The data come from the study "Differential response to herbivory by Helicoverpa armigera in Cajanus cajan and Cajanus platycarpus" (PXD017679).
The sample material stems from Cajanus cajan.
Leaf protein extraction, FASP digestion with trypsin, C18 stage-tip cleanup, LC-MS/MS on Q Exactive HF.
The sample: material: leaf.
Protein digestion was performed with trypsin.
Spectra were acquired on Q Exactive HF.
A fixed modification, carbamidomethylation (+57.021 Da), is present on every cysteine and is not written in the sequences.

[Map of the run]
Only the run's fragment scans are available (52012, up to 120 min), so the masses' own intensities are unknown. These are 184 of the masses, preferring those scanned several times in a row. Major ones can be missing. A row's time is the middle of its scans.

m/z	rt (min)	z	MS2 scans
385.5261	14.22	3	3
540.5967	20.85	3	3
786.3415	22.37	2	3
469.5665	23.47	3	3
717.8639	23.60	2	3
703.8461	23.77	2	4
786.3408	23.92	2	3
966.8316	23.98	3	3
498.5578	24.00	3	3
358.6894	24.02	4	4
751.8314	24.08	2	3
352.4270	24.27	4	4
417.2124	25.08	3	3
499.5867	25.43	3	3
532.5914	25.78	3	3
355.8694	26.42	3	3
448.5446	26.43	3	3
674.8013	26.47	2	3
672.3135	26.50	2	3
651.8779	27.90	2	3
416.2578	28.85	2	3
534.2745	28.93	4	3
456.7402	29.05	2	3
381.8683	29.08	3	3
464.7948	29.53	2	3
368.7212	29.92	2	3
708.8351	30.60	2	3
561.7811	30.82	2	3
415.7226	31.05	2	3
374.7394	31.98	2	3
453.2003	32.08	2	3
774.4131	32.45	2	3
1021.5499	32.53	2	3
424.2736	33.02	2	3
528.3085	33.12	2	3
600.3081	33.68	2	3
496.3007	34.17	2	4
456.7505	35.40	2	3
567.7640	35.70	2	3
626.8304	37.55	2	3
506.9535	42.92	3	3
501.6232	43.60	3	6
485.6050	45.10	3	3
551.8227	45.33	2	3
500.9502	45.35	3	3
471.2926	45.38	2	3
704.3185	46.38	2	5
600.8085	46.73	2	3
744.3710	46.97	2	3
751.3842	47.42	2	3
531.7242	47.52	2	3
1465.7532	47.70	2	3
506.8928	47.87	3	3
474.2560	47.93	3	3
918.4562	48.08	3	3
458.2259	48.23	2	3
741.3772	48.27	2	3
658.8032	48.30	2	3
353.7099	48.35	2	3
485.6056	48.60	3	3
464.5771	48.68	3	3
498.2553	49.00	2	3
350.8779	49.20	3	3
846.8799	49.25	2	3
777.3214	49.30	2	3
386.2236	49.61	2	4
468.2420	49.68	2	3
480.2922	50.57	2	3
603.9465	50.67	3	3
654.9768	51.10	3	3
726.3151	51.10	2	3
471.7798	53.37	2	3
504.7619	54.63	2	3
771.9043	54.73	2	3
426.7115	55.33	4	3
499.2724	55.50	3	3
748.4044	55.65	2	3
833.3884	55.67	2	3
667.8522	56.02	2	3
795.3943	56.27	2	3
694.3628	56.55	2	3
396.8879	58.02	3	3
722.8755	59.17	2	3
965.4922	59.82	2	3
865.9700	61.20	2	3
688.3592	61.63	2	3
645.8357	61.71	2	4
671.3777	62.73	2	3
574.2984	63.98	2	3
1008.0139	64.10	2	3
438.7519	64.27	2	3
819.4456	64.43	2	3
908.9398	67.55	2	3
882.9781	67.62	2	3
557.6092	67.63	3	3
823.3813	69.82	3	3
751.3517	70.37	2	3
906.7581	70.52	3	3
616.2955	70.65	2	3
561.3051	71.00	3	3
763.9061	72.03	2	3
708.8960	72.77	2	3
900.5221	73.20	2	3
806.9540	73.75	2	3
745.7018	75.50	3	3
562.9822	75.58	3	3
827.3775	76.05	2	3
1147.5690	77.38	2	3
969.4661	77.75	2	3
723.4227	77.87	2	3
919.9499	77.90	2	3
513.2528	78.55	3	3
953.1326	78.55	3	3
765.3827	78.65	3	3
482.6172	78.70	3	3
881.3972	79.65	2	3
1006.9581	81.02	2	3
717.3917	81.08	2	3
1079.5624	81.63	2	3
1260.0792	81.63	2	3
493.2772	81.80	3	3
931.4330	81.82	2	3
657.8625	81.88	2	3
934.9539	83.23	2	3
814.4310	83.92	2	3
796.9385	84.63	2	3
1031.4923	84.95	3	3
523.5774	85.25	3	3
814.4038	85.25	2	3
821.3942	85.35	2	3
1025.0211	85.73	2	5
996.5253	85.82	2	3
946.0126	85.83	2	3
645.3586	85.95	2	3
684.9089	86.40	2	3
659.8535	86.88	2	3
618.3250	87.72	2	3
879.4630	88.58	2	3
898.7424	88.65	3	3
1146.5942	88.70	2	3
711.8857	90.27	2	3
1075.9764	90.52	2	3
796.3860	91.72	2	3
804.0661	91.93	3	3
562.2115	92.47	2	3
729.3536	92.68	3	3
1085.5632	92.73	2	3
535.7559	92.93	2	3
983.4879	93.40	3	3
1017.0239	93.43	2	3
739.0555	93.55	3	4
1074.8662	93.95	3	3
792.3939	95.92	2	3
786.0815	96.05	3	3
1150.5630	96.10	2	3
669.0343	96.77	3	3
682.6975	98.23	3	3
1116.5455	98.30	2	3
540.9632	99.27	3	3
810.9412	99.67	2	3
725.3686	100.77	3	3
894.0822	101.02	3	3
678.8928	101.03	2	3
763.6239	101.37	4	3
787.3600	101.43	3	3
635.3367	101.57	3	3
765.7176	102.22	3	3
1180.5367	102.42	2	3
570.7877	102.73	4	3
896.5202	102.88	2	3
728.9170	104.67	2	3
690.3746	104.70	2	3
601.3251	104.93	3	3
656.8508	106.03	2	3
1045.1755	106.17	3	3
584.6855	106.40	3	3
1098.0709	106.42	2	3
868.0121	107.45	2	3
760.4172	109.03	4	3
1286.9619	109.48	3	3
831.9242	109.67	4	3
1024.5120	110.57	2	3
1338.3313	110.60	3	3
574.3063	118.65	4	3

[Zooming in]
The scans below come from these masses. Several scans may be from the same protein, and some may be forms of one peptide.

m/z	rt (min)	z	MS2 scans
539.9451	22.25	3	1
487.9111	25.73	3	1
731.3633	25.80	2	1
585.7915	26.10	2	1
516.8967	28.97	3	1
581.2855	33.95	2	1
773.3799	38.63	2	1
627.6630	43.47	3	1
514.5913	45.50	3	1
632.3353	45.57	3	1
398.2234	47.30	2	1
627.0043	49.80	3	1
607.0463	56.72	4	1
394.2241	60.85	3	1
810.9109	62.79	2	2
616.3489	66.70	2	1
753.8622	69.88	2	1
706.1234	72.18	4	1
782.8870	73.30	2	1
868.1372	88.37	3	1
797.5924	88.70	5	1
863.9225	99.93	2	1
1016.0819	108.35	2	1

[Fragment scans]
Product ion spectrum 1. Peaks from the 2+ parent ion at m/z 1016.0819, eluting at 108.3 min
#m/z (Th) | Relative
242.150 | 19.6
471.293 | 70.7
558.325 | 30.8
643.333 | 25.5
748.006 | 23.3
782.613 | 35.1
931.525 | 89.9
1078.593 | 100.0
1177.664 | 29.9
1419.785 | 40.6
Plausible peptides:
1. IIAGTGVEIVFPIYSPNIK [0.90]
Protein: 50S ribosomal protein L19 (KK1_013444, A0A151TJ97)
Interpreted peaks:
* 471.293 = y(4)
* 558.325 = y(5)
* 931.525 = y(8)
* 1078.593 = y(9)
* 1177.664 = y(10)
* 1419.785 = y(12)
* 242.150 = int IAG

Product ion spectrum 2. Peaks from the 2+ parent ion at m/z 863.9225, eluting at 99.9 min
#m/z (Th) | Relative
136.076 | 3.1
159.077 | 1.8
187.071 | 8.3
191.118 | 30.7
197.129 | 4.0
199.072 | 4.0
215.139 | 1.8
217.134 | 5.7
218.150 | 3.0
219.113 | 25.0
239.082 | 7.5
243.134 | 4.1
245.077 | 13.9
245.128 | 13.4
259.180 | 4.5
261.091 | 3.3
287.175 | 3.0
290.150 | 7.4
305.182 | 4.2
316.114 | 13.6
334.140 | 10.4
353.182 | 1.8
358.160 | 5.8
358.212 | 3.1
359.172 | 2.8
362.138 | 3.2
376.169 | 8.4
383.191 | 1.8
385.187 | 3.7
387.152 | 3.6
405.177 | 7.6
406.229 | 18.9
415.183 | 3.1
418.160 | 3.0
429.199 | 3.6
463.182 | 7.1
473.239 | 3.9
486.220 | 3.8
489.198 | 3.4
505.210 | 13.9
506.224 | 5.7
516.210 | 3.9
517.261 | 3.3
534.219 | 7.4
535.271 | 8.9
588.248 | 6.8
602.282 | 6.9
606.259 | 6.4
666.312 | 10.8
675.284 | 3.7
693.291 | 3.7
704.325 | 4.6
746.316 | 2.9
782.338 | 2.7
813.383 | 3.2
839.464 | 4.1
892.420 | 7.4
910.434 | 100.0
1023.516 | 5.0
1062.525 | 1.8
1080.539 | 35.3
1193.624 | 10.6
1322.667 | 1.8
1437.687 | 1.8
Plausible peptides:
1. AFADEIGIPFMETSAK [0.99]
Protein: Ras-related protein RABD2A (KK1_003513, A0A151SR45)
Interpreted peaks:
* 218.150 = y(2)
* 305.182 = y(3)
* 406.229 = y(4)
* 535.271 = y(5)
* 666.312 = y(6)
* 813.383 = y(7)
* 910.434 = y(8)
* 1023.516 = y(9)
* 1080.539 = y(10)
* 1193.624 = y(11)
* 1322.667 = y(12)
* 1437.687 = y(13)
* 219.113 = b(2)
* 290.150 = b(3)
* 405.177 = b(4)
* 534.219 = b(5)
* 704.325 = b(7)
* 287.175 = y(3)-H2O
* 517.261 = y(5)-H2O
* 892.420 = y(8)-H2O
* 1062.525 = y(10)-H2O
* 516.210 = b(5)-H2O
* 191.118 = a(2)
* 506.224 = a(5)
* 159.077 = int SA
* 187.071 = int AD
* 215.139 = int EI-CO
* 217.134 = int PF-CO
* 243.134 = int EI
* 245.077 = int DE
* 245.128 = int PF
* 261.091 = int ME
* 316.114 = int ADE
* 334.140 = int FAD
* 358.160 = int DEI
* 358.212 = int IPF
* 362.138 = int MET
* 376.169 = int PFM
* 415.183 = int DEIG
* 429.199 = int ADEI
* 463.182 = int FADE
* 505.210 = int PFME
* 606.259 = int PFMET
* 693.291 = int PFMETS

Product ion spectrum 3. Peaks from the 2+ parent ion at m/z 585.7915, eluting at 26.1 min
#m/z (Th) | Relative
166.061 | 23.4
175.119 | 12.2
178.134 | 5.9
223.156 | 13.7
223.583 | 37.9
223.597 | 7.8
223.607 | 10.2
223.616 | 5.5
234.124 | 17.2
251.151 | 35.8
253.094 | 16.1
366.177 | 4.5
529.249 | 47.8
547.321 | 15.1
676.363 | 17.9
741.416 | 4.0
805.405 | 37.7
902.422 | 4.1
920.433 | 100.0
Plausible peptides:
1. LHDEETGITR [0.99]
Protein: Stromal processing peptidase, chloroplastic (KK1_025455, A0A151SD23)
Interpreted peaks:
* 175.119 = y(1)
* 547.321 = y(5)
* 676.363 = y(6)
* 805.405 = y(7)
* 920.433 = y(8)
* 529.249 = y(9)^2
* 251.151 = b(2)
* 366.177 = b(3)
* 902.422 = y(8)-H2O
* 223.156 = a(2)
* 253.094 = int HD

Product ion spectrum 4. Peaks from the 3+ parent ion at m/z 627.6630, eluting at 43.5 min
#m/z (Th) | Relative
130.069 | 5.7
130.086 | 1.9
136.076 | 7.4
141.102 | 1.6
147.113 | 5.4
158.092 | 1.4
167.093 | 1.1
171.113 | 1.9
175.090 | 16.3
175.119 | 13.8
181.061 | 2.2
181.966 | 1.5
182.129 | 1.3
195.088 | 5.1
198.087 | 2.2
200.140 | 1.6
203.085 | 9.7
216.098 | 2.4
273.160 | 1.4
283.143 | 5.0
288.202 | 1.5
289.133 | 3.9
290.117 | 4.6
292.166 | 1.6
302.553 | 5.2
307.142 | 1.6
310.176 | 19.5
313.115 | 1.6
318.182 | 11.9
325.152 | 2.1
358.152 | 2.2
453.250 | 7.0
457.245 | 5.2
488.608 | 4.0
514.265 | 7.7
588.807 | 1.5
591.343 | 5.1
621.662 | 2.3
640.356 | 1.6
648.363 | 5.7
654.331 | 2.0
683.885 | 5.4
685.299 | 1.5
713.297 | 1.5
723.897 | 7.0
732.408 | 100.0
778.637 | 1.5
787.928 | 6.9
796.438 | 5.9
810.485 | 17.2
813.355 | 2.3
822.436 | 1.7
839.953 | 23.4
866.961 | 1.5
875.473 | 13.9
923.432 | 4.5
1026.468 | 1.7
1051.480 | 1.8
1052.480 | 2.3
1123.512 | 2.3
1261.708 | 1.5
Plausible peptides:
1. MASQPANNTRPPTVQIR [0.99]
Protein: Ras-related protein RABD2A (KK1_003513, A0A151SR45)
Interpreted peaks:
* 175.119 = y(1)
* 288.202 = y(2)
* 810.485 = y(7)
* 591.343 = y(10)^2
* 648.363 = y(11)^2
* 683.885 = y(12)^2
* 732.408 = y(13)^2
* 796.438 = y(14)^2
* 839.953 = y(15)^2
* 875.473 = y(16)^2
* 203.085 = b(2)
* 290.117 = b(3)
* 158.092 = y(1)-NH3
* 723.897 = y(13)-NH3^2
* 787.928 = y(14)-NH3^2
* 866.961 = y(16)-NH3^2
* 175.090 = a(2)
* 621.662 = parent-H2O^3
* 198.087 = int SQ-H2O
* 216.098 = int SQ
* 283.143 = int PAN
* 654.331 = int PANNTR

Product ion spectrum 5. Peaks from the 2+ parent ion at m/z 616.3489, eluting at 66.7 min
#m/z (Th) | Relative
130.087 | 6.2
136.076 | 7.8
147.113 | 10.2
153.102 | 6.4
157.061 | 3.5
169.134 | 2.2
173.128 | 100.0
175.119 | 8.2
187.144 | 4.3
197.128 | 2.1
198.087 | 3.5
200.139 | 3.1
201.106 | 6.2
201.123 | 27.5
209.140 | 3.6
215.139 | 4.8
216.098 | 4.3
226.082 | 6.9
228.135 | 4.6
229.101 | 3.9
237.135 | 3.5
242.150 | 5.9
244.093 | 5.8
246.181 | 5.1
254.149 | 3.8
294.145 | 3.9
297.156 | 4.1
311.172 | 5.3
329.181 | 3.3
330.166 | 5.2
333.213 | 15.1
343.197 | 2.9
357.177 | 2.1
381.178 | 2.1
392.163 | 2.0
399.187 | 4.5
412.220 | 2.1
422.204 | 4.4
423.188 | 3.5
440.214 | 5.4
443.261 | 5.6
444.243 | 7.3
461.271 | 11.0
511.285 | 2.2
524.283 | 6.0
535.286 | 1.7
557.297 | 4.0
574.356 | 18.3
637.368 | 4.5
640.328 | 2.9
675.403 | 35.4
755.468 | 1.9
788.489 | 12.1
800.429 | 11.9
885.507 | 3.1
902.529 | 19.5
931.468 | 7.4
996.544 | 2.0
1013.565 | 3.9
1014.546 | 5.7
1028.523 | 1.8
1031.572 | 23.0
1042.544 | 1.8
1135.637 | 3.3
Plausible peptides:
1. SLENLTLQSVK [0.99]
Protein: Stromal processing peptidase, chloroplastic (KK1_025455, A0A151SD23)
Interpreted peaks:
* 147.113 = y(1)
* 246.181 = y(2)
* 333.213 = y(3)
* 461.271 = y(4)
* 574.356 = y(5)
* 675.403 = y(6)
* 788.489 = y(7)
* 902.529 = y(8)
* 1031.572 = y(9)
* 201.123 = b(2)
* 330.166 = b(3)
* 557.297 = b(5)
* 130.087 = y(1)-NH3
* 443.261 = y(4)-H2O
* 444.243 = y(4)-NH3
* 885.507 = y(8)-NH3
* 1013.565 = y(9)-H2O
* 1014.546 = y(9)-NH3
* 640.328 = b(6)-H2O
* 173.128 = a(2)
* 187.144 = int LT-CO
* 197.128 = int LT-H2O
* 198.087 = int QS-H2O
* 200.139 = int NL-CO
* 215.139 = int LT
* 216.098 = int QS
* 226.082 = int EN-H2O
* 228.135 = int NL
* 242.150 = int LQ
* 244.093 = int EN
* 311.172 = int NLT-H2O
* 329.181 = int NLT
* 343.197 = int TLQ
* 357.177 = int LEN

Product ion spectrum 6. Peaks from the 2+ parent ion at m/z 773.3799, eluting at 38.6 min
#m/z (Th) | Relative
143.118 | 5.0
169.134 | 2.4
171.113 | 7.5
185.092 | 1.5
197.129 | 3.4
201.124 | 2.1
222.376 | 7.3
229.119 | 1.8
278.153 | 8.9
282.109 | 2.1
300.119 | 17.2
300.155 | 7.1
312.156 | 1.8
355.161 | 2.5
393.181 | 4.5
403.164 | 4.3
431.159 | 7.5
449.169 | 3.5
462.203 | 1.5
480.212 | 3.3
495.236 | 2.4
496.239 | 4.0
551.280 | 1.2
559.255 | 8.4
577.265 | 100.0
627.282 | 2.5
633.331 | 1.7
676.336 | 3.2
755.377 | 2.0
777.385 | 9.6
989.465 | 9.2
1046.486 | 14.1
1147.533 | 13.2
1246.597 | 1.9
Plausible peptides:
1. AVEVTGPDGSSVQGSR [0.90]
Protein: Glycine-rich protein 2b (KK1_021971, A0A151TMT4)
Interpreted peaks:
* 633.331 = y(6)
* 777.385 = y(8)
* 989.465 = y(10)
* 495.236 = y(10)^2
* 1046.486 = y(11)
* 1147.533 = y(12)
* 1246.597 = y(13)
* 171.113 = b(2)
* 300.155 = b(3)
* 143.118 = a(2)

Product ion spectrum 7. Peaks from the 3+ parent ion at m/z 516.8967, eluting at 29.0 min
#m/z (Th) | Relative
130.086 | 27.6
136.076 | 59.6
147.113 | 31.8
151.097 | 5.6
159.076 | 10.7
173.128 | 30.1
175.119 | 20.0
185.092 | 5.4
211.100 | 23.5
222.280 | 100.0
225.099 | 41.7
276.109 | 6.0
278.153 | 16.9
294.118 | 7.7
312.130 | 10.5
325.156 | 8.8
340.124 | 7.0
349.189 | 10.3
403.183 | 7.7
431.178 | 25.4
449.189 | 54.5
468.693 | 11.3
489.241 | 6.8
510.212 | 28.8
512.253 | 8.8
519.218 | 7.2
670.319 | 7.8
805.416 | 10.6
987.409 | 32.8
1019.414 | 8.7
Plausible peptides:
1. HSSHLSDDGTYAMK [0.99]
Protein: non-specific serine/threonine protein kinase (KK1_002988, A0A151SPR1)
Interpreted peaks:
* 147.113 = y(1)
* 278.153 = y(2)
* 349.189 = y(3)
* 512.253 = y(4)
* 670.319 = y(6)
* 987.409 = y(9)
* 225.099 = b(2)
* 312.130 = b(3)
* 449.189 = b(4)
* 325.156 = b(6)^2
* 468.693 = b(9)^2
* 519.218 = b(10)^2
* 130.086 = y(1)-NH3
* 294.118 = b(3)-H2O
* 431.178 = b(4)-H2O
* 1019.414 = b(10)-H2O
* 510.212 = b(10)-H2O^2
* 159.076 = int GT
* 136.076 = immonium Y

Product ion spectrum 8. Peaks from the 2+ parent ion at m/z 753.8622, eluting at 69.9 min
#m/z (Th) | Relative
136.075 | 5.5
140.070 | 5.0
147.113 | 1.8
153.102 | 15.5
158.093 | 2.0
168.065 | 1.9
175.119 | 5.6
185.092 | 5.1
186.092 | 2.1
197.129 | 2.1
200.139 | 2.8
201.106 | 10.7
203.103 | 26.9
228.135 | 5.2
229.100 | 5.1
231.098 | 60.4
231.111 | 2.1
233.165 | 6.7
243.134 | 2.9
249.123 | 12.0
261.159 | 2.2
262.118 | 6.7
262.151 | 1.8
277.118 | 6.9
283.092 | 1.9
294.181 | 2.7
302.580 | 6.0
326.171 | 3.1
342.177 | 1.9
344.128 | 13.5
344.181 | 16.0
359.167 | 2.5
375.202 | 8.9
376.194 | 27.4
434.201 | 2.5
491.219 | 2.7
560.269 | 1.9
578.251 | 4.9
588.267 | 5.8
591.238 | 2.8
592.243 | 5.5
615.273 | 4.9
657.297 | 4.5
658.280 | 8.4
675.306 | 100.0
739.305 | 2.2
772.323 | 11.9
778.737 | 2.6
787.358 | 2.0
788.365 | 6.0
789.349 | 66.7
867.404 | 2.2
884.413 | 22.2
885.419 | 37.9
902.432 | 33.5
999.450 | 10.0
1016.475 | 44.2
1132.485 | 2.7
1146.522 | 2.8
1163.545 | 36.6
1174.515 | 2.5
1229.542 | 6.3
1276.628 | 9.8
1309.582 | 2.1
Plausible peptides: unassigned

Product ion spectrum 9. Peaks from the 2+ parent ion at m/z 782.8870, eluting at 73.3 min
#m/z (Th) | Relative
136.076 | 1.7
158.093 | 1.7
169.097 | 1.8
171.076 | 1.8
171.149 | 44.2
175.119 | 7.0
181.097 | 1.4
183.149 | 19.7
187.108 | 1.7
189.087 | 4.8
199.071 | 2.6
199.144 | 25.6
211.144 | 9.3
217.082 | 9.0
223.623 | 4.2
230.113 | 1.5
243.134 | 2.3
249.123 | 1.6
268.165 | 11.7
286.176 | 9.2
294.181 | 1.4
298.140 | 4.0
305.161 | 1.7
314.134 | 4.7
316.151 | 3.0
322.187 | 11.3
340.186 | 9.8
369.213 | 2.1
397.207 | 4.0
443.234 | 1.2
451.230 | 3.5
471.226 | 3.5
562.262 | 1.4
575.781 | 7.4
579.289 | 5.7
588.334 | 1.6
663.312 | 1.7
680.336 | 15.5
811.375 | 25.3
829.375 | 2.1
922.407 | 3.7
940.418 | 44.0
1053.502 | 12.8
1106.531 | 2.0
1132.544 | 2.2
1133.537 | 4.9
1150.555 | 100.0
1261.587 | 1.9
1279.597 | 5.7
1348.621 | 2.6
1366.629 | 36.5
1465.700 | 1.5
Plausible peptides: unknown

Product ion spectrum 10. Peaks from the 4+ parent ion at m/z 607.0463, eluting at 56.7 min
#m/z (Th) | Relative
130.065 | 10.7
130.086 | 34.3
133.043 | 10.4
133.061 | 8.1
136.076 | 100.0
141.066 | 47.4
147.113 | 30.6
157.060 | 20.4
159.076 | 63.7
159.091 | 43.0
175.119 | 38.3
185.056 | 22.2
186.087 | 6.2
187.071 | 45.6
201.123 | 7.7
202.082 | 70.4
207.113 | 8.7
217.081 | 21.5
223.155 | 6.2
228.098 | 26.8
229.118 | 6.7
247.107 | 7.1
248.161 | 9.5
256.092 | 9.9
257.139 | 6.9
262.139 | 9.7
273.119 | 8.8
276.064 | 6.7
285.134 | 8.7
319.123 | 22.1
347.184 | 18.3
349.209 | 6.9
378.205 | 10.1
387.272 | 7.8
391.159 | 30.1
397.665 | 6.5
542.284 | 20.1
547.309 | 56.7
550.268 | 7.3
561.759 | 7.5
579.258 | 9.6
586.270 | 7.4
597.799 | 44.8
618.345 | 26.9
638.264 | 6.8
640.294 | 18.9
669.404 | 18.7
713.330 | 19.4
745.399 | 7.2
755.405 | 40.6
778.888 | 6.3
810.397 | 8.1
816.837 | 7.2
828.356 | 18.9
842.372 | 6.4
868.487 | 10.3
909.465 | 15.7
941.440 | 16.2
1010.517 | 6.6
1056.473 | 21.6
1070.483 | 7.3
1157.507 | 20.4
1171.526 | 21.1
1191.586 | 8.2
Plausible peptides:
1. SNAYTDFHHTVFHIHAPTTTK [0.99]
Protein: Stromal processing peptidase, chloroplastic (KK1_025455, A0A151SD23)
Interpreted peaks:
* 147.113 = y(1)
* 248.161 = y(2)
* 349.209 = y(3)
* 547.309 = y(5)
* 618.345 = y(6)
* 755.405 = y(7)
* 378.205 = y(7)^2
* 868.487 = y(8)
* 745.399 = y(13)^2
* 202.082 = b(2)
* 273.119 = b(3)
* 130.086 = y(1)-NH3
* 185.056 = b(2)-NH3
* 256.092 = b(3)-NH3
* 136.076 = immonium Y

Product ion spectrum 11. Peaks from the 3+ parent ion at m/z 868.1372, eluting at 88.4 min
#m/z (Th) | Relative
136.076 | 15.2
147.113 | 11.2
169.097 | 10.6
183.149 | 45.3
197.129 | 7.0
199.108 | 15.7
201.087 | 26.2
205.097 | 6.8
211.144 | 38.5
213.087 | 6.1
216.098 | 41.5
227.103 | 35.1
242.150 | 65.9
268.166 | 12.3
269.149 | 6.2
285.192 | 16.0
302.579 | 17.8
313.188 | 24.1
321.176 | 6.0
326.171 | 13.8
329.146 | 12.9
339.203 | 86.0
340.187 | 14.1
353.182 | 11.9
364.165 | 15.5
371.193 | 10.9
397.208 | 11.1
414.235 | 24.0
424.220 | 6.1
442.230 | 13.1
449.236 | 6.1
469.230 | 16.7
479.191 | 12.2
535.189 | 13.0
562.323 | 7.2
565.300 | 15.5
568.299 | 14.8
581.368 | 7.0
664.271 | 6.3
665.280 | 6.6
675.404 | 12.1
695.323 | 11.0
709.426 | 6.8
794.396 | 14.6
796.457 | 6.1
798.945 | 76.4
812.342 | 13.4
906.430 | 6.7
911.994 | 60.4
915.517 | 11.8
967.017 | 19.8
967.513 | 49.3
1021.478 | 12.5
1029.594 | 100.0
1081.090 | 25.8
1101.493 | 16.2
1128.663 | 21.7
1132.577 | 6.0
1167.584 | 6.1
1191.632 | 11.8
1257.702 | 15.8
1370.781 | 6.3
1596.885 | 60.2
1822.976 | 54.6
Plausible peptides:
1. AGLAEPIQPEPELEVPKELIQSSK [0.99]
Protein: Stromal processing peptidase, chloroplastic (KK1_025455, A0A151SD23)
Interpreted peaks:
* 147.113 = y(1)
* 321.176 = y(3)
* 449.236 = y(4)
* 562.323 = y(5)
* 675.404 = y(6)
* 1029.594 = y(9)
* 1128.663 = y(10)
* 1257.702 = y(11)
* 1370.781 = y(12)
* 1596.885 = y(14)
* 798.945 = y(14)^2
* 1822.976 = y(16)
* 911.994 = y(16)^2
* 1081.090 = y(19)^2
* 242.150 = b(3)
* 313.188 = b(4)
* 442.230 = b(5)
* 915.517 = y(8)-NH3
* 967.017 = y(17)-H2O^2
* 967.513 = y(17)-NH3^2
* 424.220 = b(5)-H2O
* 285.192 = a(4)
* 414.235 = a(5)
* 183.149 = int PI-CO
* 197.129 = int VP
* 199.108 = int EP-CO
* 201.087 = int AE
* 211.144 = int PI
* 216.098 = int QS
* 227.103 = int EP
* 326.171 = int EVP
* 339.203 = int PIQ
* 340.187 = int EPI
* 371.193 = int GLAE
* 469.230 = int EPEL
* 565.300 = int PIQPE
* 568.299 = int PELEV
* 581.368 = int PKELI
* 695.323 = int PEPELE
* 709.426 = int PKELIQ

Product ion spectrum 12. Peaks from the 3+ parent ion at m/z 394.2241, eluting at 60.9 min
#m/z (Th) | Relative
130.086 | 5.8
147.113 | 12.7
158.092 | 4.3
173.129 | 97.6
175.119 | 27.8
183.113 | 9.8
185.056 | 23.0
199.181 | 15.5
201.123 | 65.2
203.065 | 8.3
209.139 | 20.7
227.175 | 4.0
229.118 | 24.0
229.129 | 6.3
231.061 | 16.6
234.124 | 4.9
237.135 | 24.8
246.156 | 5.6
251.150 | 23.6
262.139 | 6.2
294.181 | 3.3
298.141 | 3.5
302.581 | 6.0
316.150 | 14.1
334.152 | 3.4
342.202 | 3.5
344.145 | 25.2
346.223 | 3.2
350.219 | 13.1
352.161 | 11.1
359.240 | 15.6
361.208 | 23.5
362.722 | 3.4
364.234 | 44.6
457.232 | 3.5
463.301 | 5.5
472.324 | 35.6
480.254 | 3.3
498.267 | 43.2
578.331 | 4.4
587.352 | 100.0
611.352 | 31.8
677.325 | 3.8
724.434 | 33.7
Plausible peptides:
1. IDDIIIHVDK [0.99]
Protein: non-specific serine/threonine protein kinase (KK1_002988, A0A151SPR1)
Interpreted peaks:
* 147.113 = y(1)
* 262.139 = y(2)
* 361.208 = y(3)
* 498.267 = y(4)
* 611.352 = y(5)
* 724.434 = y(6)
* 362.722 = y(6)^2
* 229.118 = b(2)
* 344.145 = b(3)
* 457.232 = b(4)
* 130.086 = y(1)-NH3
* 480.254 = y(4)-H2O
* 201.123 = a(2)
* 316.150 = a(3)
* 342.202 = int DII
* 350.219 = int IHV
* 352.161 = int HVD
* 364.234 = int IIH
* 463.301 = int IIHV

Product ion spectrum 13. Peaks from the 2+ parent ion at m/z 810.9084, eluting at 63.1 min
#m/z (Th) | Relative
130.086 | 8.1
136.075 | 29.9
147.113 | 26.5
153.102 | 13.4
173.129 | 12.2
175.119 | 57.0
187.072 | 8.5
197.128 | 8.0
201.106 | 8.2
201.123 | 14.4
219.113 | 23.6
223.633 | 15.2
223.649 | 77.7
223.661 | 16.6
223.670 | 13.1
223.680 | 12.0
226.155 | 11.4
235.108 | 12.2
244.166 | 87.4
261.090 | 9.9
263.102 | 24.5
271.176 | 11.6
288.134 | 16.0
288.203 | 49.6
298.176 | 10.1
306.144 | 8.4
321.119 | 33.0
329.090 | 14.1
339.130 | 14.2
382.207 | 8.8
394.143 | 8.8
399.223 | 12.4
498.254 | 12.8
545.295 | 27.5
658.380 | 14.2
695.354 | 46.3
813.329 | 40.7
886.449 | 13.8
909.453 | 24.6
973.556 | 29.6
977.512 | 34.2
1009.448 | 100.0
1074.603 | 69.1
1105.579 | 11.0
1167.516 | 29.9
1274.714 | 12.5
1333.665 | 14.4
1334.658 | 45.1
Plausible peptides:
1. EGCTVTTLTITAEPK [0.95]
Protein: Stromal processing peptidase, chloroplastic (KK1_025455, A0A151SD23)
Interpreted peaks:
* 147.113 = y(1)
* 244.166 = y(2)
* 545.295 = y(5)
* 658.380 = y(6)
* 973.556 = y(9)
* 1074.603 = y(10)
* 1274.714 = y(12)
* 187.072 = b(2)
* 130.086 = y(1)-NH3
* 226.155 = y(2)-H2O
* 329.090 = b(3)-H2O

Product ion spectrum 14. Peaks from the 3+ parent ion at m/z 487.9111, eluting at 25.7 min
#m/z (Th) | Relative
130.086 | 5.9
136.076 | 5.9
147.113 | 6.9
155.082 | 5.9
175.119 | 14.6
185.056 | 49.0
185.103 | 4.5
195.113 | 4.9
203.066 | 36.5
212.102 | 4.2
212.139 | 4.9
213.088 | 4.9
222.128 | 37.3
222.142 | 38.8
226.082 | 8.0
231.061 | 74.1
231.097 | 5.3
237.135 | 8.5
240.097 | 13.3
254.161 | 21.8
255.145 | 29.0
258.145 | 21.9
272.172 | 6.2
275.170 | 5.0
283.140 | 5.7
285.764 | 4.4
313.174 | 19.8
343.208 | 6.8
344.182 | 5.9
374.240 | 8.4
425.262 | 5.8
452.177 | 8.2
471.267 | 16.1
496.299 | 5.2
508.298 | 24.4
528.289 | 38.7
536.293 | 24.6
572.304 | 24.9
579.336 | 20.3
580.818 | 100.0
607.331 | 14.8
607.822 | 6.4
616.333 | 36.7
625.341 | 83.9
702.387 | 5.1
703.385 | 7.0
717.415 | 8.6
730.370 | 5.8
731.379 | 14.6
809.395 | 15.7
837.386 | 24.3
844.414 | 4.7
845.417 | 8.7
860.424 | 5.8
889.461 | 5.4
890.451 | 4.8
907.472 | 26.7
Plausible peptides:
1. DDAPRPGQPGQAPR [0.99]
Protein: 40S ribosomal protein S26 (KK1_008670, A0A151TR17)
Interpreted peaks:
* 175.119 = y(1)
* 272.172 = y(2)
* 343.208 = y(3)
* 471.267 = y(4)
* 528.289 = y(5)
* 625.341 = y(6)
* 313.174 = y(6)^2
* 907.472 = y(9)
* 580.818 = y(11)^2
* 616.333 = y(12)^2
* 231.061 = b(2)
* 837.386 = b(8)
* 254.161 = y(2)-H2O
* 255.145 = y(2)-NH3
* 890.451 = y(9)-NH3
* 572.304 = y(11)-NH3^2
* 607.822 = y(12)-NH3^2
* 203.066 = a(2)
* 809.395 = a(8)
* 155.082 = int PG
* 283.140 = int PGQ
* 536.293 = int PRPGQ

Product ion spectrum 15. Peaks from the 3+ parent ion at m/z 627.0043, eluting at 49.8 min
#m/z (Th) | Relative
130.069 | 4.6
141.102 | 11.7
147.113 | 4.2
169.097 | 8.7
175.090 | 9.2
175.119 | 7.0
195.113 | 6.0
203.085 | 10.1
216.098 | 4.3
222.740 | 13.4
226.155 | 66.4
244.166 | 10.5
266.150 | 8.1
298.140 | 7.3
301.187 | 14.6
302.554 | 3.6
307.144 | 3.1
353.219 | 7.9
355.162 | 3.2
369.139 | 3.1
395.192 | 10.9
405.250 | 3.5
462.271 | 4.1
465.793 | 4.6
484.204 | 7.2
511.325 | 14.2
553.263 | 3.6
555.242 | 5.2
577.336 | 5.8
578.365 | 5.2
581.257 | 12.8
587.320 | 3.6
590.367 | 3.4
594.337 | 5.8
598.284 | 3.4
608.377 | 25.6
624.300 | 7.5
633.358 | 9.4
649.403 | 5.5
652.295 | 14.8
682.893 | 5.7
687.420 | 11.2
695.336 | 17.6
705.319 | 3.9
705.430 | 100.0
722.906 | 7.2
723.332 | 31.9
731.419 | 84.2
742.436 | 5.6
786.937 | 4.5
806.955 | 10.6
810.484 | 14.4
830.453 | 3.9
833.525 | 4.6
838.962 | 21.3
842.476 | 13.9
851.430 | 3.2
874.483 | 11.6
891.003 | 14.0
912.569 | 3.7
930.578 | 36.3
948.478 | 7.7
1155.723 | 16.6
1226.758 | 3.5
Plausible peptides:
1. MASQPVNNARPPTVQIR [0.90]
Protein: a variant or close relative of Ras-related protein RABD2A (KK1_003513, A0A151SR45)
Interpreted peaks:
* 175.119 = y(1)
* 810.484 = y(7)
* 633.358 = y(11)^2
* 682.893 = y(12)^2
* 731.419 = y(13)^2
* 838.962 = y(15)^2
* 874.483 = y(16)^2
* 203.085 = b(2)
* 722.906 = y(13)-NH3^2
* 786.937 = y(14)-NH3^2
* 830.453 = y(15)-NH3^2
* 175.090 = a(2)

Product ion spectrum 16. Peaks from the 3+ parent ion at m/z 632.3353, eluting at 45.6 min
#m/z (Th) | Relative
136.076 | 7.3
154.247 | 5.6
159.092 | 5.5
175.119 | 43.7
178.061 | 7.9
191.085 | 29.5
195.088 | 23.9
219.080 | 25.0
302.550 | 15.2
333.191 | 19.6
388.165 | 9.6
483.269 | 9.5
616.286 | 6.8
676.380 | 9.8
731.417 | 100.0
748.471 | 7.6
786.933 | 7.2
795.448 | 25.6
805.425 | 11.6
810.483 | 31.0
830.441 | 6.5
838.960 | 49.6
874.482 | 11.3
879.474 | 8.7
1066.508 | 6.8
Compared with scan 15, the neutral mass is about 15.99 Da heavier. Recurring here: that scan's y(1), y(7), y(13)^2, y(15)^2 and y(16)^2. Moved by the same mass: that scan's b(2) to 219.080.
Plausible peptides:
1. M[+15.9949]ASQPVNNARPPTVQIR [0.90]
Protein: a variant or close relative of Ras-related protein RABD2A (KK1_003513, A0A151SR45)
Interpreted peaks:
* 175.119 = y(1)
* 810.483 = y(7)
* 731.417 = y(13)^2
* 795.448 = y(14)^2
* 838.960 = y(15)^2
* 874.482 = y(16)^2
* 219.080 = b(2)
* 786.933 = y(14)-NH3^2
* 191.085 = a(2)

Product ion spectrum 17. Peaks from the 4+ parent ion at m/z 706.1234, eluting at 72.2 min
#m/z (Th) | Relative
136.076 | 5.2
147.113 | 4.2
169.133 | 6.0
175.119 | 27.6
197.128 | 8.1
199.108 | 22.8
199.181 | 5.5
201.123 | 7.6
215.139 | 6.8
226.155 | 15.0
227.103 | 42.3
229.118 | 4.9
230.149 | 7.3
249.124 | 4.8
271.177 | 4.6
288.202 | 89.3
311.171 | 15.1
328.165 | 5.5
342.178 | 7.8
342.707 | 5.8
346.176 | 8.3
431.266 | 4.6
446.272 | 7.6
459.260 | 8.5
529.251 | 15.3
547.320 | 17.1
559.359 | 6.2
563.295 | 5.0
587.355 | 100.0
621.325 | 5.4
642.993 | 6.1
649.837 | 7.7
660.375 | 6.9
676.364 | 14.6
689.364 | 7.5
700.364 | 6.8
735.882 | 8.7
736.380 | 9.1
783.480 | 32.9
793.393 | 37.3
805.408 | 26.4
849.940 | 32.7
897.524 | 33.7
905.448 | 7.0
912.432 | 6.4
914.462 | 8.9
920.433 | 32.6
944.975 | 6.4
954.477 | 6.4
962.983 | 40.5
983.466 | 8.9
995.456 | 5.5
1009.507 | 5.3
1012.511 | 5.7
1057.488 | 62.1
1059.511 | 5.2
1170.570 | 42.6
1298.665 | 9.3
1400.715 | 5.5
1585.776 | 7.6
Against scan 3, this peptide measures about 1650.90 Da heavier. The peaks in common include that scan's y(1), y(5), y(6), y(7), y(8) and y(9)^2.
Plausible peptides:
1. KPTFIPVNPEIDATKLHDEETGITR [0.98]
Protein: Stromal processing peptidase, chloroplastic (KK1_025455, A0A151SD23)
Interpreted peaks:
* 175.119 = y(1)
* 446.272 = y(4)
* 547.320 = y(5)
* 676.364 = y(6)
* 805.408 = y(7)
* 920.433 = y(8)
* 1057.488 = y(9)
* 529.251 = y(9)^2
* 1170.570 = y(10)
* 1298.665 = y(11)
* 649.837 = y(11)^2
* 700.364 = y(12)^2
* 735.882 = y(13)^2
* 1585.776 = y(14)
* 793.393 = y(14)^2
* 849.940 = y(15)^2
* 914.462 = y(16)^2
* 962.983 = y(17)^2
* 226.155 = b(2)
* 587.355 = b(5)
* 342.707 = b(6)^2
* 783.480 = b(7)
* 897.524 = b(8)
* 905.448 = y(16)-H2O^2
* 954.477 = y(17)-NH3^2
* 559.359 = a(5)
* 169.133 = int PV-CO
* 197.128 = int PV
* 199.108 = int PT
* 201.123 = int ID-CO
* 215.139 = int IT
* 227.103 = int PE
* 229.118 = int ID
* 230.149 = int TK
* 249.124 = int TF
* 311.171 = int PVN
* 328.165 = int PTF-H2O
* 346.176 = int PTF
* 459.260 = int PTFI
* 736.380 = y(13)^2 M+1

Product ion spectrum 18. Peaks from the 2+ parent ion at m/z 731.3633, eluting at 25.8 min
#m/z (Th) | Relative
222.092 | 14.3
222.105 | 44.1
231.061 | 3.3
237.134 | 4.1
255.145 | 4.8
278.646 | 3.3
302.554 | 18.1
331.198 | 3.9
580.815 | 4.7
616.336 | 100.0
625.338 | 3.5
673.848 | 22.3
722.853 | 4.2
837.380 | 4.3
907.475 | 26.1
Plausible peptides: unidentified

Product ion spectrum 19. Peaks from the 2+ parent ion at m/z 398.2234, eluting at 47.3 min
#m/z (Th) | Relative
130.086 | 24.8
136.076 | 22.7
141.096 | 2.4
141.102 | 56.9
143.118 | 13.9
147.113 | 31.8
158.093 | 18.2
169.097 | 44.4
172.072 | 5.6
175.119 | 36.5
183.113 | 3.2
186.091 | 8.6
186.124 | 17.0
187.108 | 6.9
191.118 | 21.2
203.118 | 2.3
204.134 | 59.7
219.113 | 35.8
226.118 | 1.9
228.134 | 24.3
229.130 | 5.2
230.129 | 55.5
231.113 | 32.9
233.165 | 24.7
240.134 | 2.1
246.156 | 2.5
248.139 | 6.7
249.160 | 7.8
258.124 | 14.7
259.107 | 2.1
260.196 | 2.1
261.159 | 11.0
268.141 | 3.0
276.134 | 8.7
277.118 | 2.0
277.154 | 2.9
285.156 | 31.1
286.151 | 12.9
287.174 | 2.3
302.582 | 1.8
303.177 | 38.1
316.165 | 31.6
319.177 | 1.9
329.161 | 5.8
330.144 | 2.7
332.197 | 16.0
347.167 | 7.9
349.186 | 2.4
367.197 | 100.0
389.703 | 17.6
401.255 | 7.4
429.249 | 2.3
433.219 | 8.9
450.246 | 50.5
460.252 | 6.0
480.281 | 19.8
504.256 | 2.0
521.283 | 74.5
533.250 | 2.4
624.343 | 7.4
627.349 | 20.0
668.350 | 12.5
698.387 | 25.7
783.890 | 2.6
Plausible peptides: unknown

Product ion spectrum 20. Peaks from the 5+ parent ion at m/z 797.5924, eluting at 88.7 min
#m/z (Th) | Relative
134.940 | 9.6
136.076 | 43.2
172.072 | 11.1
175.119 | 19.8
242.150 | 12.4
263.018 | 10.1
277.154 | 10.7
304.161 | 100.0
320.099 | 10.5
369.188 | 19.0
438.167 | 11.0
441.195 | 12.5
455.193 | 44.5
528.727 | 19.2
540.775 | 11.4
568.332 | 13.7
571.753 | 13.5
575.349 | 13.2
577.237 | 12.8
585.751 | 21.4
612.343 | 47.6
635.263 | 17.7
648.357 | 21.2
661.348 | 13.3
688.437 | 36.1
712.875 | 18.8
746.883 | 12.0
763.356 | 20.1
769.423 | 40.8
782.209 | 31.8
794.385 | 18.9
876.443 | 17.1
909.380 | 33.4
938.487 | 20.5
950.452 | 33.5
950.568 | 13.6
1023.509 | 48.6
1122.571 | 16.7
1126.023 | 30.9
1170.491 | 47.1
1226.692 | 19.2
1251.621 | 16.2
Plausible peptides:
1. NHERDQEFNPPVFRPSPSDLQLQEVFLKDTDER picked at isotope +1 [0.90]
Protein: Stromal processing peptidase, chloroplastic (KK1_025455, A0A151SD23)
Interpreted peaks:
* 175.119 = y(1)
* 304.161 = y(2)
* 635.263 = y(5)
* 763.356 = y(6)
* 876.443 = y(7)
* 1023.509 = y(8)
* 1122.571 = y(9)
* 1251.621 = y(10)
* 746.883 = y(12)^2
* 938.487 = y(24)^3
* 909.380 = b(7)
* 455.193 = b(7)^2
* 528.727 = b(8)^2
* 1170.491 = b(9)
* 585.751 = b(9)^2
* 577.237 = b(9)-NH3^2
* 242.150 = int LQ

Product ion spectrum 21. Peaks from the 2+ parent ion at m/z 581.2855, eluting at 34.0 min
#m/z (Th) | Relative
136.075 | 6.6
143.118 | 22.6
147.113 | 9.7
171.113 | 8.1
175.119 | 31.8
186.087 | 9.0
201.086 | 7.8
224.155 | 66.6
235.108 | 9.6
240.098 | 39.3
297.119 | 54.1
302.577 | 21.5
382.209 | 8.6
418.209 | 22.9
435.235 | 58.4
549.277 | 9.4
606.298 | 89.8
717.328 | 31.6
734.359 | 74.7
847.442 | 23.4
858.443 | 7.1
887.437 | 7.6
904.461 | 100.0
Plausible peptides:
1. EQGLQGNPYR [0.99]
Protein: Secologanin synthase (KK1_029400, A0A151S2D3)
Interpreted peaks:
* 175.119 = y(1)
* 435.235 = y(3)
* 549.277 = y(4)
* 606.298 = y(5)
* 734.359 = y(6)
* 847.442 = y(7)
* 904.461 = y(8)
* 418.209 = y(3)-NH3
* 717.328 = y(6)-NH3
* 887.437 = y(8)-NH3
* 240.098 = b(2)-H2O
* 297.119 = b(3)-H2O
* 143.118 = int GL-CO
* 171.113 = int GL
* 186.087 = int QG
* 136.075 = immonium Y

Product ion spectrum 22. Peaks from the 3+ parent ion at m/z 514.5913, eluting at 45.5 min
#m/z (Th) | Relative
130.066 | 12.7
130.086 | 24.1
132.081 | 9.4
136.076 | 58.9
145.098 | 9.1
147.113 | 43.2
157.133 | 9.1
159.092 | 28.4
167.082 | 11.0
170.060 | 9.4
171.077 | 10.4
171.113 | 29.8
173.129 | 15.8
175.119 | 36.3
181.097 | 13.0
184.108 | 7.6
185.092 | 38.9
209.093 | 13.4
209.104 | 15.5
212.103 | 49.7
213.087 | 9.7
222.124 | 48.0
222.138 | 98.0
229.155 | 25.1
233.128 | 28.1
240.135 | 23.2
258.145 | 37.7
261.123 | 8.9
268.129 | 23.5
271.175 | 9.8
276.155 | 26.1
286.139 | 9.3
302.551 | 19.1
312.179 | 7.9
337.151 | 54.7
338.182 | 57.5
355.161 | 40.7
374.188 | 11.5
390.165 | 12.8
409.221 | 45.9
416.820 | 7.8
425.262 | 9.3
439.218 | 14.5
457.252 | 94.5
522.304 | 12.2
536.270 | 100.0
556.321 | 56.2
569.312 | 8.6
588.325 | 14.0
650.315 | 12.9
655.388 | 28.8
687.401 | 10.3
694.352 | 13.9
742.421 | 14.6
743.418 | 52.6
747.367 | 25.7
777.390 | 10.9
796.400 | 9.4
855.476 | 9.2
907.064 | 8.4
Plausible peptides:
1. SLHAIGDTPNPYEK [0.99]
Protein: E3 ubiquitin-protein ligase RGLG2 (KK1_039715, A0A151R9G0)
Interpreted peaks:
* 147.113 = y(1)
* 276.155 = y(2)
* 439.218 = y(3)
* 536.270 = y(4)
* 650.315 = y(5)
* 747.367 = y(6)
* 374.188 = y(6)^2
* 338.182 = b(3)
* 409.221 = b(4)
* 522.304 = b(5)
* 694.352 = b(7)
* 130.086 = y(1)-NH3
* 258.145 = y(2)-H2O
* 130.066 = y(2)-NH3^2
* 777.390 = b(8)-H2O
* 173.129 = a(2)
* 286.139 = int IGD
* 390.165 = int PYE
* 136.076 = immonium Y

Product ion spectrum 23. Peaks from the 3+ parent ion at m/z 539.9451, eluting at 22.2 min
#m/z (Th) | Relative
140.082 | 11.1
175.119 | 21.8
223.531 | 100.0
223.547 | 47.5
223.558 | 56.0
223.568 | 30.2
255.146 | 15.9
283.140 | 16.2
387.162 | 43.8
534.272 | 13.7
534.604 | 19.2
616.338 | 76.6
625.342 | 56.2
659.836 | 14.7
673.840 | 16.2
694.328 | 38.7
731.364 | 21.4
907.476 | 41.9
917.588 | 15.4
Against scan 14, this peptide measures about 156.10 Da heavier. Shared peaks include scan 14's y(1), y(6), y(9) and y(12)^2. Moved by the same mass: that scan's b(2) to 387.162 (b(3) here).
Plausible peptides:
1. RDDAPRPGQPGQAPR [0.90]
Protein: 40S ribosomal protein S26 (KK1_008670, A0A151TR17)
Interpreted peaks:
* 175.119 = y(1)
* 625.342 = y(6)
* 907.476 = y(9)
* 616.338 = y(12)^2
* 731.364 = y(14)^2
* 387.162 = b(3)
* 255.146 = y(2)-NH3
* 694.328 = b(6)-NH3
* 534.272 = parent-NH3^3
* 283.140 = int PGQ
* 534.604 = parent-NH3^3 M+1

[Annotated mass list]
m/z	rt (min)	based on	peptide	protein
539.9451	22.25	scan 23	RDDAPRPGQPGQAPR	40S ribosomal protein S26 (A0A151TR17)
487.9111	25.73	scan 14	DDAPRPGQPGQAPR	40S ribosomal protein S26 (A0A151TR17)
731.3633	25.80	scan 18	unknown	-
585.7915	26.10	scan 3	LHDEETGITR	Stromal processing peptidase, chloroplastic (A0A151SD23)
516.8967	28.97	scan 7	HSSHLSDDGTYAMK	non-specific serine/threonine protein kinase (A0A151SPR1)
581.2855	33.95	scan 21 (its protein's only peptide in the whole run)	EQGLQGNPYR	Secologanin synthase (A0A151S2D3) (rests on one peptide)
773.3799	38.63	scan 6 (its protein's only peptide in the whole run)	AVEVTGPDGSSVQGSR	Glycine-rich protein 2b (A0A151TMT4) (rests on one peptide)
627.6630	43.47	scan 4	MASQPANNTRPPTVQIR	Ras-related protein RABD2A (A0A151SR45)
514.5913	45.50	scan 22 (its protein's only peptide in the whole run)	SLHAIGDTPNPYEK	E3 ubiquitin-protein ligase RGLG2 (A0A151R9G0) (rests on one peptide)
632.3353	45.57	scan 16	M[+15.9949]ASQPVNNARPPTVQIR	a variant or close relative of Ras-related protein RABD2A (A0A151SR45)
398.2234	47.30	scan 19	unknown	-
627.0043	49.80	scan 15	MASQPVNNARPPTVQIR	a variant or close relative of Ras-related protein RABD2A (A0A151SR45)
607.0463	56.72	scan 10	SNAYTDFHHTVFHIHAPTTTK	Stromal processing peptidase, chloroplastic (A0A151SD23)
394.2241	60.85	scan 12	IDDIIIHVDK	non-specific serine/threonine protein kinase (A0A151SPR1)
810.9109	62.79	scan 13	EGCTVTTLTITAEPK	Stromal processing peptidase, chloroplastic (A0A151SD23)
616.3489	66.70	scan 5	SLENLTLQSVK	Stromal processing peptidase, chloroplastic (A0A151SD23)
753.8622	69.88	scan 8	unknown	-
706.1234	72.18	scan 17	KPTFIPVNPEIDATKLHDEETGITR	Stromal processing peptidase, chloroplastic (A0A151SD23)
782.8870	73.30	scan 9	unknown	-
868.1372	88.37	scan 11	AGLAEPIQPEPELEVPKELIQSSK	Stromal processing peptidase, chloroplastic (A0A151SD23)
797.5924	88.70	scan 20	NHERDQEFNPPVFRPSPSDLQLQEVFLKDTDER picked at isotope +1	Stromal processing peptidase, chloroplastic (A0A151SD23)
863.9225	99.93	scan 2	AFADEIGIPFMETSAK	Ras-related protein RABD2A (A0A151SR45)
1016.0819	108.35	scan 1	IIAGTGVEIVFPIYSPNIK	50S ribosomal protein L19 (A0A151TJ97)

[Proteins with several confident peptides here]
- Scans 2, 4, 15 and 16: 3 peptides of Ras-related protein RABD2A (KK1_003513, A0A151SR45) or of its close relatives.
- Scans 3, 5, 10, 11, 13, 17 and 20: 7 peptides of Stromal processing peptidase, chloroplastic (KK1_025455, A0A151SD23). These scans cover residues 255-275, 542-556, 700-723, 732-756, 917-927 and 968-1000 of its 1254 residues.
- Scans 7 and 12: 2 peptides of non-specific serine/threonine protein kinase (KK1_002988, A0A151SPR1). These scans cover residues 63-76 and 326-335 of its 342 residues.
- Scans 14 and 23: 2 peptides of 40S ribosomal protein S26 (KK1_008670, A0A151TR17). These scans cover residues 109-123 of its 133 residues.